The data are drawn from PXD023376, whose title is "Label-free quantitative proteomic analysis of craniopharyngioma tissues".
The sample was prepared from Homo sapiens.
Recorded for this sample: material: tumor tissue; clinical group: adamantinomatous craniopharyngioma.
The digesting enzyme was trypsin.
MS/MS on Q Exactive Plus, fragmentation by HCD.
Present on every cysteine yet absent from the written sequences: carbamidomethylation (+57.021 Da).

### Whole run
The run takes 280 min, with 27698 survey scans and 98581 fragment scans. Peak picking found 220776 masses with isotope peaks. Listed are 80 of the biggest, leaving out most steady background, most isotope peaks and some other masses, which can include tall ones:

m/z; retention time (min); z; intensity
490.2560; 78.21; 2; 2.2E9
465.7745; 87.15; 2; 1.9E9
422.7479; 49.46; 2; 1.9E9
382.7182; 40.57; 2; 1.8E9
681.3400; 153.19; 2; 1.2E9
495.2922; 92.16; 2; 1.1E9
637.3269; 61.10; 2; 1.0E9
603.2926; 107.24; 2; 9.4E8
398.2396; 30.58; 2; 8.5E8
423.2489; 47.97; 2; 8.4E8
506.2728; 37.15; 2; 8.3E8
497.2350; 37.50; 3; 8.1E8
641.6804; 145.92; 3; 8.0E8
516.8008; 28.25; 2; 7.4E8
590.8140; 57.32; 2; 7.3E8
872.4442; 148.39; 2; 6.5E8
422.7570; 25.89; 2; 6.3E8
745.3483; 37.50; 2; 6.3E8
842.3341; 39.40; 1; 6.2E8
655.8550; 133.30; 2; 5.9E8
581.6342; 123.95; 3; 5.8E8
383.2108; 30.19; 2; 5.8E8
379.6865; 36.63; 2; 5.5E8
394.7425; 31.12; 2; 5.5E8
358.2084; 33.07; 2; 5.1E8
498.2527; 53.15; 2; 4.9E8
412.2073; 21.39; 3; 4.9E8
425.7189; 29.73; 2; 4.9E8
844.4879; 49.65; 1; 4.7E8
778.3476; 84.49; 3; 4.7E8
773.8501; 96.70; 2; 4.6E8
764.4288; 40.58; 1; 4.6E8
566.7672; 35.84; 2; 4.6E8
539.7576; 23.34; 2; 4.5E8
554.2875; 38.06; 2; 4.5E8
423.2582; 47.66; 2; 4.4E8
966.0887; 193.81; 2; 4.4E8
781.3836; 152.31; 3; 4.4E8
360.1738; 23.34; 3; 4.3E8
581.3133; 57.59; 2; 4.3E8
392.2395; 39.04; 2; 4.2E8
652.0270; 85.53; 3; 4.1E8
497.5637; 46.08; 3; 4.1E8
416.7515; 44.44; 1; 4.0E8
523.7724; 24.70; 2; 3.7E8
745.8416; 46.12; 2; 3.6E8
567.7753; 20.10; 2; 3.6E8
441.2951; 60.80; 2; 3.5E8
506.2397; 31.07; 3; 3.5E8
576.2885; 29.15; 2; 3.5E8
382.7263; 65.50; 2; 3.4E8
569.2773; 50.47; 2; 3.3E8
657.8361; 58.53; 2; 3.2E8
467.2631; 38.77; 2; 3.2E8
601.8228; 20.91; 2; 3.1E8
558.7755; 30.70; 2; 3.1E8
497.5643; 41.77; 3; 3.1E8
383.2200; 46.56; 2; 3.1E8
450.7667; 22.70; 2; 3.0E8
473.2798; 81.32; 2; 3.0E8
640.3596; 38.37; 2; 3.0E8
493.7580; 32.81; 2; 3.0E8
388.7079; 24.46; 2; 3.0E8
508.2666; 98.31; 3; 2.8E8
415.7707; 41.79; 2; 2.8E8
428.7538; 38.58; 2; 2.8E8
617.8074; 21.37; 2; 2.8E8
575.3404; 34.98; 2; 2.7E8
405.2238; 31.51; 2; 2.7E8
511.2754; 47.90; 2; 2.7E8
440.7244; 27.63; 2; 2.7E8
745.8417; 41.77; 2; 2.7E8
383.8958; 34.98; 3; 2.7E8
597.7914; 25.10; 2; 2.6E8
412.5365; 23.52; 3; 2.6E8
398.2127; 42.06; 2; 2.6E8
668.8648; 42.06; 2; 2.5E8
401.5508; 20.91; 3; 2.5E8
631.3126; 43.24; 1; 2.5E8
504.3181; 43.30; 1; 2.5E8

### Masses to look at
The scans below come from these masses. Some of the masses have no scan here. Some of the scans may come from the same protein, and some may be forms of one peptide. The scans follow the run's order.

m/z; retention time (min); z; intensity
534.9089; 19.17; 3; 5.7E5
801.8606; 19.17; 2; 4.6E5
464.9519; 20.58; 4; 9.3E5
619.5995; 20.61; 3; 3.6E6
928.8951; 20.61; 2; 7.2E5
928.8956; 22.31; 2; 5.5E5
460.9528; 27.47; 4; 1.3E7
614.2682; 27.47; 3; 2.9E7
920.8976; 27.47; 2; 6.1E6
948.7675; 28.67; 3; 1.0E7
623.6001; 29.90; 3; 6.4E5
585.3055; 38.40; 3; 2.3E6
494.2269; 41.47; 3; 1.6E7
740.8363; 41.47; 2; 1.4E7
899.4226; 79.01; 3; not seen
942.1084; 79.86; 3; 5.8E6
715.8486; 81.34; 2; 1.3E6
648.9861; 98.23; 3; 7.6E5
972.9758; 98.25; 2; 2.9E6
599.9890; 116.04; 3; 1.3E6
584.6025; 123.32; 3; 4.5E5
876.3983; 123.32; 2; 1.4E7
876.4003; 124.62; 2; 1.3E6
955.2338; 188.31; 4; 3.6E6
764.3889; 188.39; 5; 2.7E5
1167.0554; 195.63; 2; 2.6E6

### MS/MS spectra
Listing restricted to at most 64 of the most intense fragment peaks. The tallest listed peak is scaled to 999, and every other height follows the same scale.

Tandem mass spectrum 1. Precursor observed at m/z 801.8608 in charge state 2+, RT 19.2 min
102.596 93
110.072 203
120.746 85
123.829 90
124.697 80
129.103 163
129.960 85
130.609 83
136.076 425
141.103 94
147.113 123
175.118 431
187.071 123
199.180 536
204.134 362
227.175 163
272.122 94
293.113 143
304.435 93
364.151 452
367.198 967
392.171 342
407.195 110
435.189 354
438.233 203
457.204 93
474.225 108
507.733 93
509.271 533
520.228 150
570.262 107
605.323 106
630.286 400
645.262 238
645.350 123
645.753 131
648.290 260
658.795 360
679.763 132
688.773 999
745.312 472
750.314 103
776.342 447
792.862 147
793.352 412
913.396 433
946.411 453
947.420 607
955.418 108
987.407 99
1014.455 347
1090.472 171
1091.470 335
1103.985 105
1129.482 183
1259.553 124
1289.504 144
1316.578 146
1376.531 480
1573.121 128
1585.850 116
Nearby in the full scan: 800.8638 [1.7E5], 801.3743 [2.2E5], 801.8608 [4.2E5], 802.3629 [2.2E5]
ID: LLSCDTHQQQGCR, 0.99
Labelled peaks: 110.072 = imm H, 175.118 = y1, 199.180 = a2, 227.175 = b2, 392.171 = y3, 457.204 = y7^2, 507.733 = y8^2, 520.228 = y4, 645.262 = y10^2, 648.290 = y5, 679.763 = y11-18^2, 688.773 = y11^2, 745.312 = y12^2, 776.342 = y6, 792.862 = precursor-18^2, 793.352 = precursor-17^2, 913.396 = y7, 955.418 = b8, 1014.455 = y8, 1129.482 = y9, 1289.504 = y10, 1376.531 = y11

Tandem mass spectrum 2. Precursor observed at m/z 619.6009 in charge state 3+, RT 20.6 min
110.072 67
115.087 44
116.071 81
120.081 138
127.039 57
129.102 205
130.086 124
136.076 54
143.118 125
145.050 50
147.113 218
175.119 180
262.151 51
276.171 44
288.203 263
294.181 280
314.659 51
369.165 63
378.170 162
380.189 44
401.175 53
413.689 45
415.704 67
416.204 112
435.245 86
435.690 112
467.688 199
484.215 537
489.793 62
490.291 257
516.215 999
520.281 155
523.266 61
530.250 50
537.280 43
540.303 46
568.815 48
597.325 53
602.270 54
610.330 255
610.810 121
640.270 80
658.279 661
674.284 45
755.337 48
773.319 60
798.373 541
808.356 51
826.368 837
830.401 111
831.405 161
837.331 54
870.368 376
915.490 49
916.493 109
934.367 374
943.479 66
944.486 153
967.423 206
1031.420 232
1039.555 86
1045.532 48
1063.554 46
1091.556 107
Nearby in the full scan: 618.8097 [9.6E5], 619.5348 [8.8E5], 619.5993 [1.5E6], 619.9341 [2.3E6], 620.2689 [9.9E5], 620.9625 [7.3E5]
ID: ERDEAGPAPPCM[Oxidation]MHSR, 0.90; or ERDEAGPAPPCMM[Oxidation]HSR, 0.05
These differ only in where the modification sits.
Labelled peaks (best match): 110.072 = imm H, 175.119 = y1, 262.151 = y2, 369.165 = b7-18^2, 378.170 = b7^2, 401.175 = b3, 413.689 = b8^2, 435.690 = y7-64^2, 467.688 = y7^2, 484.215 = y8-64^2, 516.215 = y8^2, 530.250 = y4, 640.270 = b6-18, 658.279 = b6, 755.337 = b7, 773.319 = y6-64, 798.373 = a8, 808.356 = b8-18, 826.368 = b8, 870.368 = y7-64, 934.367 = y7, 967.423 = y8-64, 1031.420 = y8

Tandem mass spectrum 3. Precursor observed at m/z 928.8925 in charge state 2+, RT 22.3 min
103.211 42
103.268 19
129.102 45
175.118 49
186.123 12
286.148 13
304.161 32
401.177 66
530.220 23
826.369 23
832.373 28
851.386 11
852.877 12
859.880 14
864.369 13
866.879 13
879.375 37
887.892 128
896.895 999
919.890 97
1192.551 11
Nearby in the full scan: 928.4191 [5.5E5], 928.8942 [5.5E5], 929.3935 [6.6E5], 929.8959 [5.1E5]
ID: ERDEAGPAPPCMM[Oxidation]HSR, 0.45; or ERDEAGPAPPCM[Oxidation]MHSR, 0.45
These differ only in where the modification sits.
Labelled peaks (best match): 175.118 = y1, 286.148 = b2, 401.177 = b3, 530.220 = b4, 826.369 = b8, 832.373 = y15-64^2, 864.369 = y15^2, 896.895 = precursor-64^2, 919.890 = precursor-18^2

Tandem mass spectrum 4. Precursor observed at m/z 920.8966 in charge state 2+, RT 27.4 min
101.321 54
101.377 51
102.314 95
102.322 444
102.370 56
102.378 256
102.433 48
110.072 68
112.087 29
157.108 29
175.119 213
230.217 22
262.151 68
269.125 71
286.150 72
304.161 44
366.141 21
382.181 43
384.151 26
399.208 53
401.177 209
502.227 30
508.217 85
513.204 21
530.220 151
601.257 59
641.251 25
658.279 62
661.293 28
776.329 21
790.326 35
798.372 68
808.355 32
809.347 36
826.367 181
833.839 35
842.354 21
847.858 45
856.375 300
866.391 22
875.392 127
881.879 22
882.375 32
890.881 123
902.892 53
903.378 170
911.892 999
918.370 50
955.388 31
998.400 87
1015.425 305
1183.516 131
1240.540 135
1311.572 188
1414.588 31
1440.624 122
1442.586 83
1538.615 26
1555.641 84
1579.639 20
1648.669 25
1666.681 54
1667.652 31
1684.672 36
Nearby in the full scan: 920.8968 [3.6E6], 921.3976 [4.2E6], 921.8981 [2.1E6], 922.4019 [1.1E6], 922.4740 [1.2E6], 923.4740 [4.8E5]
Relative to scan 2, this peptide measures about 16.00 Da lighter. Recurring here: scan 2's b3, b6, b8, y1 and y2. Moved by the same mass, divided by the ion's charge: scan 2's y7 to 918.370, y8 to 1015.425, y8^2 to 508.217.
ID: ERDEAGPAPPCMMHSR, 0.99
Labelled peaks: 110.072 = imm H, 112.087 = imm R-17, 157.108 = y1-18, 175.119 = y1, 262.151 = y2, 269.125 = b2-17, 286.150 = b2, 382.181 = y3-17, 384.151 = b3-17, 399.208 = y3, 401.177 = b3, 502.227 = b10-17^2, 508.217 = y8^2, 530.220 = b4, 601.257 = b5, 641.251 = b6-17, 658.279 = b6, 661.293 = y5, 790.326 = b14^2, 798.372 = a8, 808.355 = b8-18, 809.347 = b8-17, 826.367 = b8, 833.839 = b15^2, 847.858 = y15-17^2, 856.375 = y15^2, 911.892 = precursor-18^2, 918.370 = y7, 998.400 = y8-17, 1015.425 = y8, 1183.516 = y10, 1240.540 = y11, 1311.572 = y12, 1414.588 = a13, 1440.624 = y13, 1442.586 = b13, 1538.615 = y14-17, 1555.641 = y14, 1579.639 = b14, 1648.669 = b15-18, 1666.681 = b15

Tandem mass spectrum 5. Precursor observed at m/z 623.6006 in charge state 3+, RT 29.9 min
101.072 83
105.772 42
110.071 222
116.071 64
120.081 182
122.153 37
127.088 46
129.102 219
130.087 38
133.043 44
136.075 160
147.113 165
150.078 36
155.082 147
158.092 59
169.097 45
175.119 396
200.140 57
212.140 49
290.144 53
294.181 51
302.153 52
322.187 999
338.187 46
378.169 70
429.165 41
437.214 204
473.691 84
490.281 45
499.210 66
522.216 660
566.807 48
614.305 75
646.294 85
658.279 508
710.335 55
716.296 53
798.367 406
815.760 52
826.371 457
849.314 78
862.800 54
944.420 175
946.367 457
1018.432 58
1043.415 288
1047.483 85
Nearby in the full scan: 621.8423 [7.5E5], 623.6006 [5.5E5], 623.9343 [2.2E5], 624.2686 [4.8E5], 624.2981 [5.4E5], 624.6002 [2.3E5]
ID: ERDEAGPAPPCMMHS[Formyl]R, 0.40
Labelled peaks: 110.071 = imm H, 127.088 = int GP-28, 133.043 = imm C(cam), 155.082 = int GP, 158.092 = y1-17, 169.097 = int PA, 175.119 = y1, 290.144 = y2, 378.169 = b7^2, 473.691 = y7^2, 522.216 = y8^2, 658.279 = b6, 826.371 = b8, 849.314 = y6, 946.367 = y7, 1043.415 = y8

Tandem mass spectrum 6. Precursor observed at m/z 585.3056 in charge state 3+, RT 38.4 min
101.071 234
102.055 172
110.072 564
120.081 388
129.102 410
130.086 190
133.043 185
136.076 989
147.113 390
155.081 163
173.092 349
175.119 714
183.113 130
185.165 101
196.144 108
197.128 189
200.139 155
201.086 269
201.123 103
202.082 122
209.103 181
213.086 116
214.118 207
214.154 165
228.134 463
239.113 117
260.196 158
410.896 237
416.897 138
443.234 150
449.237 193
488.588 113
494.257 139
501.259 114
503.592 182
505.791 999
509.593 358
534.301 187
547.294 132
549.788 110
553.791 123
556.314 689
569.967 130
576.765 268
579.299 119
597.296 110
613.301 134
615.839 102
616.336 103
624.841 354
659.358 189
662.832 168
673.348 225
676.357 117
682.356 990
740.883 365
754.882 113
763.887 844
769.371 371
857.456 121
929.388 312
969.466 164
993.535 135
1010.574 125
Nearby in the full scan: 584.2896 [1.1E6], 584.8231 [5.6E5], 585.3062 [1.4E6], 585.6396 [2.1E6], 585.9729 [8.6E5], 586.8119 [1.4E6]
ID: GGIYS[Formyl]HTPVSLGRPER, 0.40
Labelled peaks: 102.055 = imm E, 110.072 = imm H, 136.076 = imm Y, 175.119 = y1, 183.113 = int SL-18, 197.128 = int PV, 200.139 = a3, 201.123 = int SL, 228.134 = b3, 239.113 = int HT, 505.791 = y9^2, 509.593 = y13^3, 556.314 = y10^2, 579.299 = precursor-18^3, 615.839 = y11-18^2, 616.336 = y11-17^2, 624.841 = y11^2, 673.348 = y12-18^2, 682.356 = y12^2, 754.882 = y13-18^2, 763.887 = y13^2, 1010.574 = y9

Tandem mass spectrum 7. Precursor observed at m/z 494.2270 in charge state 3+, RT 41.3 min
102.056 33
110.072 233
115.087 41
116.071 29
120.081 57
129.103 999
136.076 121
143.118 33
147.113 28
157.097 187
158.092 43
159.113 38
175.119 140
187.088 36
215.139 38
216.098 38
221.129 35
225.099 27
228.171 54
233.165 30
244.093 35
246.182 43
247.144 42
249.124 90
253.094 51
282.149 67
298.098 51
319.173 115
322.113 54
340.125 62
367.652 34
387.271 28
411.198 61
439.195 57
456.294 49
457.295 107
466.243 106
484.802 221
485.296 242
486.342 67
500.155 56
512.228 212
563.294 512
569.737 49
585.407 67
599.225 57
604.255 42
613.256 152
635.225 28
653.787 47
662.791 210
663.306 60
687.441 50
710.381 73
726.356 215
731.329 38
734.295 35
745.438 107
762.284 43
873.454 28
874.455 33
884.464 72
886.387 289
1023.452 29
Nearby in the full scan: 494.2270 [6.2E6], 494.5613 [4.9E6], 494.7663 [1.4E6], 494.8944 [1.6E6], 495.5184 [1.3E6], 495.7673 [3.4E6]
ID: GVVSDHCYPFSGR, 0.99
Labelled peaks: 110.072 = imm H, 120.081 = imm F, 129.103 = a2, 136.076 = imm Y, 157.097 = b2, 158.092 = y1-17, 175.119 = y1, 225.099 = int DH-28, 228.171 = a3, 253.094 = int DH, 282.149 = y5^2, 298.098 = int HC, 319.173 = y3, 322.113 = int SDH-18, 340.125 = int SDH, 439.195 = int VSDH, 466.243 = y4, 500.155 = int SDHC, 512.228 = y8^2, 563.294 = y5, 569.737 = y9^2, 604.255 = y10-18^2, 613.256 = y10^2, 653.787 = b12^2, 662.791 = y11^2, 726.356 = y6, 886.387 = y7, 1023.452 = y8

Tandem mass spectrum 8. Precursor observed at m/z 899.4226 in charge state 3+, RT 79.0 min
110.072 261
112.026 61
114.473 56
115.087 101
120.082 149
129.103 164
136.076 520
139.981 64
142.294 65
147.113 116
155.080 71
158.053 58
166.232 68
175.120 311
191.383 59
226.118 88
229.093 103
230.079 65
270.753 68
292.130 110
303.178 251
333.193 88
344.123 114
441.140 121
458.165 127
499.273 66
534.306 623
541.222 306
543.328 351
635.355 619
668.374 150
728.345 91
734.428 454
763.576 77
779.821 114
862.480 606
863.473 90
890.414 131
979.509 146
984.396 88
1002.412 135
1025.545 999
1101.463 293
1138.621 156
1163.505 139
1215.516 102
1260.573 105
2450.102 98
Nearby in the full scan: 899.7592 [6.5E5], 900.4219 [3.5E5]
ID: ATAHCPNSYVNNNDIYQVTPVYR, 0.99
Labelled peaks: 110.072 = imm H, 136.076 = imm Y, 155.080 = b2-18, 175.120 = y1, 226.118 = b3-18, 229.093 = int NN, 230.079 = int ND, 292.130 = int YQ, 344.123 = int NND, 458.165 = int NNND, 534.306 = y4, 541.222 = b5, 635.355 = y5, 734.428 = y6, 779.821 = b14^2, 862.480 = y7, 984.396 = b9-18, 1002.412 = b9, 1025.545 = y8, 1138.621 = y9, 1215.516 = b11

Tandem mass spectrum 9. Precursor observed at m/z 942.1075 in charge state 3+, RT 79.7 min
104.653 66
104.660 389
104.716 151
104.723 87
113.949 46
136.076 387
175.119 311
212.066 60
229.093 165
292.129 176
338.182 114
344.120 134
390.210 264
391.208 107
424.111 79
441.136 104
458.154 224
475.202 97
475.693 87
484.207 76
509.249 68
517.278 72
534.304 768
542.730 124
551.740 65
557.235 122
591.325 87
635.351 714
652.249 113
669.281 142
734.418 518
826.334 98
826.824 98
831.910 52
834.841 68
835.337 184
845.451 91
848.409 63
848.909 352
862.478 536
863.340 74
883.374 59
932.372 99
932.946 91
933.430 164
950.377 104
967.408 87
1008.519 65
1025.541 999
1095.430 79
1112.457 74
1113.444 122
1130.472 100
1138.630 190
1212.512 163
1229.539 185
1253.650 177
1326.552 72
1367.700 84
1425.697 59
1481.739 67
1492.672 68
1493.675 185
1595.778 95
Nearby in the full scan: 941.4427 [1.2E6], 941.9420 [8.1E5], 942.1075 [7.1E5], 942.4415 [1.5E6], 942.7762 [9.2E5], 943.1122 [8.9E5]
Compared with scan 8, the neutral mass is about 128.05 Da heavier. The peaks in common include that scan's y1, y4, y5, y6, y7, y8 and y9. Moved by the same mass: that scan's b5 to 669.281 (b6 here), b9 to 1130.472 (b10 here).
ID: QATAHCPNSYVNNNDIYQVTPVYR, 0.99
Labelled peaks: 136.076 = imm Y, 175.119 = y1, 229.093 = int NN, 292.129 = int YQ, 338.182 = y2, 344.120 = int NND, 475.202 = b9-18^2, 475.693 = b9-17^2, 484.207 = b9^2, 509.249 = b5, 517.278 = y4-17, 534.304 = y4, 635.351 = y5, 652.249 = b6-17, 669.281 = b6, 734.418 = y6, 834.841 = b15-18^2, 835.337 = b15-17^2, 845.451 = y7-17, 862.478 = y7, 863.340 = b8-17, 950.377 = b9-17, 967.408 = b9, 1008.519 = y8-17, 1025.541 = y8, 1112.457 = b10-18, 1113.444 = b10-17, 1130.472 = b10, 1138.630 = y9, 1212.512 = b11-17, 1229.539 = b11, 1253.650 = y10, 1326.552 = b12-17, 1367.700 = y11, 1481.739 = y12, 1595.778 = y13

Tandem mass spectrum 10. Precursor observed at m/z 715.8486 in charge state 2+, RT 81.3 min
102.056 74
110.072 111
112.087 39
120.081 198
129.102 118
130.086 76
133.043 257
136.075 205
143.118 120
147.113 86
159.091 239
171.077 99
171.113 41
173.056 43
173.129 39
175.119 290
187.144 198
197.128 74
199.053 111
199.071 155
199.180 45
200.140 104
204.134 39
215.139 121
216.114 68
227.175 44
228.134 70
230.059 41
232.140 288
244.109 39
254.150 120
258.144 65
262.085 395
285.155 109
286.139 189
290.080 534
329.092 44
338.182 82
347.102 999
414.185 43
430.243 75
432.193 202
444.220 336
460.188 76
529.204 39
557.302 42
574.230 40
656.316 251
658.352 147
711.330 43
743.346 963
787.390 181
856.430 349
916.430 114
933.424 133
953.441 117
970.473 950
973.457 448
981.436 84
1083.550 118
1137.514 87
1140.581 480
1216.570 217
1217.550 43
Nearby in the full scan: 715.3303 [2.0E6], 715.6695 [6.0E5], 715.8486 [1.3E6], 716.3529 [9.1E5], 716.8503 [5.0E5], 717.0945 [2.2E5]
ID: ITGWGEETLPDGR, 0.99
Labelled peaks: 102.056 = imm E, 112.087 = imm R-17, 159.091 = imm W, 175.119 = y1, 187.144 = a2, 197.128 = b2-18, 215.139 = b2, 232.140 = y2, 254.150 = b3-18, 444.220 = y4, 557.302 = y5, 658.352 = y6, 787.390 = y7, 916.430 = y8, 973.457 = y9, 1216.570 = y11

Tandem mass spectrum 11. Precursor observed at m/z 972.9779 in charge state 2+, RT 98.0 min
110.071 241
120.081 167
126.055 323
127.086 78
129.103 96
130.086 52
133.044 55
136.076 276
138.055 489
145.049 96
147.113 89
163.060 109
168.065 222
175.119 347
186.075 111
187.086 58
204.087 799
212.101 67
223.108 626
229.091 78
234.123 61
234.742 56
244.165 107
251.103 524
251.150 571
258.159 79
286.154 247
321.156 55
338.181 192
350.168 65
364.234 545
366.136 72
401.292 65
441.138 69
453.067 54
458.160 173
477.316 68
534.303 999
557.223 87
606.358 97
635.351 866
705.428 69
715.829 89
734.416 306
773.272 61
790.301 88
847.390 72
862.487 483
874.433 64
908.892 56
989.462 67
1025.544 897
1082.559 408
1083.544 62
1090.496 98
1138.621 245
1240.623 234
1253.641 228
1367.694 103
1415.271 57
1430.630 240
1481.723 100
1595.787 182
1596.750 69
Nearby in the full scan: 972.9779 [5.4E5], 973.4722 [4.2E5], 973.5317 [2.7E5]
Compared with scan 8, this peptide measures about 751.30 Da lighter. Shared peaks include scan 8's y1, y4, y5, y6, y7, y8 and y9. Moved by the same mass: that scan's b9 to 251.103 (b2 here).
ID: SYVNNNDIYQVTPVYR, 0.99
Labelled peaks: 136.076 = imm Y, 175.119 = y1, 223.108 = a2, 229.091 = int NN, 251.103 = b2, 321.156 = y2-17, 338.181 = y2, 350.168 = b3, 458.160 = int NNND, 534.303 = y4, 635.351 = y5, 734.416 = y6, 790.301 = b7-17, 862.487 = y7, 1025.544 = y8, 1138.621 = y9, 1253.641 = y10, 1367.694 = y11, 1481.723 = y12, 1595.787 = y13

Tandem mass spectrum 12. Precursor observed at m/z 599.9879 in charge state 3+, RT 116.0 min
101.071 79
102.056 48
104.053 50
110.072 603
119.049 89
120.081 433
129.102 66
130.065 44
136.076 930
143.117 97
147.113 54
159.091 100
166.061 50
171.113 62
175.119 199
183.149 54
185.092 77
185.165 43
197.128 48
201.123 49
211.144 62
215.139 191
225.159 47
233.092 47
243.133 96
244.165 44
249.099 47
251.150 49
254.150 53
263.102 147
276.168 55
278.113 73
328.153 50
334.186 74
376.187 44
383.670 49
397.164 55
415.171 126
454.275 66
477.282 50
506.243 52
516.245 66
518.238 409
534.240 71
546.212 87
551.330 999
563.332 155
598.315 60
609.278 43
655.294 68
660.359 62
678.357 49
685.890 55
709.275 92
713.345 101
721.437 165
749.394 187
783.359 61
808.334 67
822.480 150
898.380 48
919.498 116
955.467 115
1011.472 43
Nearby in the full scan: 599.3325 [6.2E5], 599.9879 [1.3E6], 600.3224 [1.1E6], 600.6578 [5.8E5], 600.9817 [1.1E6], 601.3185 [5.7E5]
ID: DPNTPLLQGIADYRPK, 0.90
Labelled peaks: 101.071 = imm Q, 129.102 = y1-18, 136.076 = imm Y, 147.113 = y1, 185.092 = a2, 244.165 = y2, 563.332 = y4, 678.357 = y5, 685.890 = y12^2, 749.394 = y6, 919.498 = y8

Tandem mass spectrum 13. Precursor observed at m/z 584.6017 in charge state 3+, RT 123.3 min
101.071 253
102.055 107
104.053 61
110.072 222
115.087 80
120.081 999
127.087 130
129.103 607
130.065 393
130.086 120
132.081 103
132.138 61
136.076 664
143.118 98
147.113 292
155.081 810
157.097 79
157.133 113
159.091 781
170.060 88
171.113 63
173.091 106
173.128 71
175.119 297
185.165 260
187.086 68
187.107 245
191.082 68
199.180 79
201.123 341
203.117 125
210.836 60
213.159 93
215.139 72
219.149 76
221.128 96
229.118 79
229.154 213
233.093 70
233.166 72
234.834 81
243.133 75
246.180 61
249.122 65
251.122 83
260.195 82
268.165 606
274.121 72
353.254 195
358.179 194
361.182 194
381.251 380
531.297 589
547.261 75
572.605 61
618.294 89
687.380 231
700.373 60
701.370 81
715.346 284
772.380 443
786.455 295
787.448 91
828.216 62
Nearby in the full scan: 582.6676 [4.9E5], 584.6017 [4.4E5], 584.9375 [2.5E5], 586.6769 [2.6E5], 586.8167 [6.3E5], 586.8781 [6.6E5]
ID: YWTAANSWGPAWGER, 0.90
Labelled peaks: 102.055 = imm E, 136.076 = imm Y, 159.091 = imm W, 175.119 = y1, 358.179 = y6^2, 361.182 = y3, 547.261 = y4, 618.294 = y5, 715.346 = y6

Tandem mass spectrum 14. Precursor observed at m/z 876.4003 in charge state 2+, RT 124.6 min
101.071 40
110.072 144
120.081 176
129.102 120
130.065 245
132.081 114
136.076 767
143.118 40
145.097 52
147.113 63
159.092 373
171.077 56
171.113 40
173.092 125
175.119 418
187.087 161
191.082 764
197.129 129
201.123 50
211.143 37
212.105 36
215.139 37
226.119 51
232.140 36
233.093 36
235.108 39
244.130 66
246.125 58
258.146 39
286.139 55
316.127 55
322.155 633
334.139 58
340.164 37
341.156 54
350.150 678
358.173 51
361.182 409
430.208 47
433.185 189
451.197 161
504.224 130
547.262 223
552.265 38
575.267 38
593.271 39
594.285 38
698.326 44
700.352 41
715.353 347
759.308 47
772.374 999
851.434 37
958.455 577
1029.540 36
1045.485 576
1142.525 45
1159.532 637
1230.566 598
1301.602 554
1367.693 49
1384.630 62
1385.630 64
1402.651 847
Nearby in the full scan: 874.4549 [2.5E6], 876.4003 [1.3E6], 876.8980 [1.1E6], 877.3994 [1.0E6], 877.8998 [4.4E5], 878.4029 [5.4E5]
The same neutral mass as scan 13, in a different charge state. Shared peaks include that scan's y1, y3, y4 and y6.
ID: YWTAANSWGPAWGER, 0.99
Labelled peaks: 136.076 = imm Y, 145.097 = int TA-28, 159.092 = imm W, 173.092 = int TA, 175.119 = y1, 226.119 = int GPA, 244.130 = int TAA, 322.155 = a2, 350.150 = b2, 358.173 = int TAAN, 361.182 = y3, 430.208 = int WTAA, 433.185 = b3-18, 451.197 = b3, 504.224 = b4-18, 547.262 = y4, 575.267 = b5-18, 593.271 = b5, 698.326 = y6-17, 715.353 = y6, 772.374 = y7, 958.455 = y8, 1045.485 = y9, 1159.532 = y10, 1230.566 = y11, 1301.602 = y12, 1384.630 = y13-18, 1385.630 = y13-17, 1402.651 = y13

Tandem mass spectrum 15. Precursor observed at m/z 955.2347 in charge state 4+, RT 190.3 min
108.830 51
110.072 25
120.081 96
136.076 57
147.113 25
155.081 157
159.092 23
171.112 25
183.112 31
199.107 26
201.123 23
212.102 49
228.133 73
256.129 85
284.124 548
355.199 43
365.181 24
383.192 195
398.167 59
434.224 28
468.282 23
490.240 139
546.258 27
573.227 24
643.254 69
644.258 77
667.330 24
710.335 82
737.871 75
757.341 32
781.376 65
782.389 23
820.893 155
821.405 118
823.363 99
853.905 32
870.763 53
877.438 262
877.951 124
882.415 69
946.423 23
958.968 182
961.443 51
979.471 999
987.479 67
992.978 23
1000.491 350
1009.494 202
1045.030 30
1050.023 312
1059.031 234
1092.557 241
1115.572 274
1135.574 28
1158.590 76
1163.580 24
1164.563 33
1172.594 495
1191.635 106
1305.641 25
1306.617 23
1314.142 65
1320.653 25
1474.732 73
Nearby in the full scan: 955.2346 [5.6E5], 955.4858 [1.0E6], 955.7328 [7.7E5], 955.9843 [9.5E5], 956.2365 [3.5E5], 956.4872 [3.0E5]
ID: LGTIRPSSSVMNMHEIYTVLNPGEVLPTAFEASEK, 0.99
Labelled peaks: 110.072 = imm H, 120.081 = imm F, 136.076 = imm Y, 147.113 = y1, 155.081 = int PG, 171.112 = b2, 183.112 = int TV-18, 199.107 = int PT, 201.123 = int TV, 212.102 = int NP, 228.133 = int LN, 284.124 = int PGE, 383.192 = int PGEV, 398.167 = int NPGE, 434.224 = y4, 490.240 = y9^2, 546.258 = int PTAFE, 710.335 = y6, 737.871 = y14^2, 781.376 = y7, 820.893 = b15^2, 877.438 = b16^2, 882.415 = y8, 958.968 = b17^2, 979.471 = y9, 1000.491 = b18-18^2, 1009.494 = b18^2, 1050.023 = b19-18^2, 1059.031 = b19^2, 1092.557 = y10, 1115.572 = b20^2, 1163.580 = b21-18^2, 1172.594 = b21^2, 1191.635 = y11, 1305.641 = b24-17^2, 1314.142 = b24^2, 1320.653 = y12, 1474.732 = y14

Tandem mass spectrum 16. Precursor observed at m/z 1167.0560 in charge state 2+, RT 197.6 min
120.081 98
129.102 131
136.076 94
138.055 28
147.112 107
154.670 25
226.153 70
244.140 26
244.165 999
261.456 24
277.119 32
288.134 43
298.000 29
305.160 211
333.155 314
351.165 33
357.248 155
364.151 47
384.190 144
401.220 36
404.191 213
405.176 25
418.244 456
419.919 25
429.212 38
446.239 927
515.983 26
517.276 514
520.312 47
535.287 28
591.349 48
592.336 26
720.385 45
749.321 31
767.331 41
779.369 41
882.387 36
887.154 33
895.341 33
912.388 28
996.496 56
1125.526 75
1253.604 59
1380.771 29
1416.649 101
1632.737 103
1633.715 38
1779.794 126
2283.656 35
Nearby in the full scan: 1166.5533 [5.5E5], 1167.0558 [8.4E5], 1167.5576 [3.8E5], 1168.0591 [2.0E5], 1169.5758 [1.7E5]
ID: no confident match

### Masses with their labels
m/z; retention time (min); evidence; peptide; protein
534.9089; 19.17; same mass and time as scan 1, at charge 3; LLSCDTHQQQGCR; TINAGL1
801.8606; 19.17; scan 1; LLSCDTHQQQGCR; TINAGL1
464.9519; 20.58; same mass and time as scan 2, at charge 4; ERDEAGPAPPCM[Oxidation]MHSR (site uncertain); TINAGL1
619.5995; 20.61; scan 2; ERDEAGPAPPCM[Oxidation]MHSR (site uncertain); TINAGL1
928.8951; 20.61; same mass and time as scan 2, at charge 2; ERDEAGPAPPCM[Oxidation]MHSR (site uncertain); TINAGL1
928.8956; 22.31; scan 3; ERDEAGPAPPCMM[Oxidation]HSR (site uncertain); TINAGL1
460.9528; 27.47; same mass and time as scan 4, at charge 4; ERDEAGPAPPCMMHSR; TINAGL1
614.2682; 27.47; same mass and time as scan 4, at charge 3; ERDEAGPAPPCMMHSR; TINAGL1
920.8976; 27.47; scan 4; ERDEAGPAPPCMMHSR; TINAGL1
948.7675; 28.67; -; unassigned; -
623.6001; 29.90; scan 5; ERDEAGPAPPCMMHS[Formyl]R (only a guess); TINAGL1, if the peptide is right
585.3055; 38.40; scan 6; GGIYS[Formyl]HTPVSLGRPER (only a guess); TINAGL1, if the peptide is right
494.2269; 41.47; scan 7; GVVSDHCYPFSGR; TINAGL1
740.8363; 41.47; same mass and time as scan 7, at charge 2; GVVSDHCYPFSGR; TINAGL1
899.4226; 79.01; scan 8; ATAHCPNSYVNNNDIYQVTPVYR; TINAGL1
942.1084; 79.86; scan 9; QATAHCPNSYVNNNDIYQVTPVYR; TINAGL1
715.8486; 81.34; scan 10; ITGWGEETLPDGR; TINAGL1
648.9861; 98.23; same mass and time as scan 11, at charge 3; SYVNNNDIYQVTPVYR; TINAGL1
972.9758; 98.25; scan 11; SYVNNNDIYQVTPVYR; TINAGL1
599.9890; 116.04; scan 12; DPNTPLLQGIADYRPK; TCN2
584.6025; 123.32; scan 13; YWTAANSWGPAWGER; TINAGL1
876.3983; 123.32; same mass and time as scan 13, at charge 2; YWTAANSWGPAWGER; TINAGL1
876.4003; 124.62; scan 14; YWTAANSWGPAWGER; TINAGL1
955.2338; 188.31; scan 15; LGTIRPSSSVMNMHEIYTVLNPGEVLPTAFEASEK; TINAGL1
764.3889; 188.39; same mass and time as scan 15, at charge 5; LGTIRPSSSVMNMHEIYTVLNPGEVLPTAFEASEK; TINAGL1
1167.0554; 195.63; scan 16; unassigned; -

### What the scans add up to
- Scans 1, 2, 3, 4, 7, 8, 9, 10, 11, 13, 14 and 15: 9 peptides of Tubulointerstitial nephritis antigen-like (TINAGL1, Q9GZM7). These scans cover residues 178-212, 259-271, 286-314, 322-345, 404-416 and 420-434 of its 467 residues. Scans 5 and 6 may belong here too.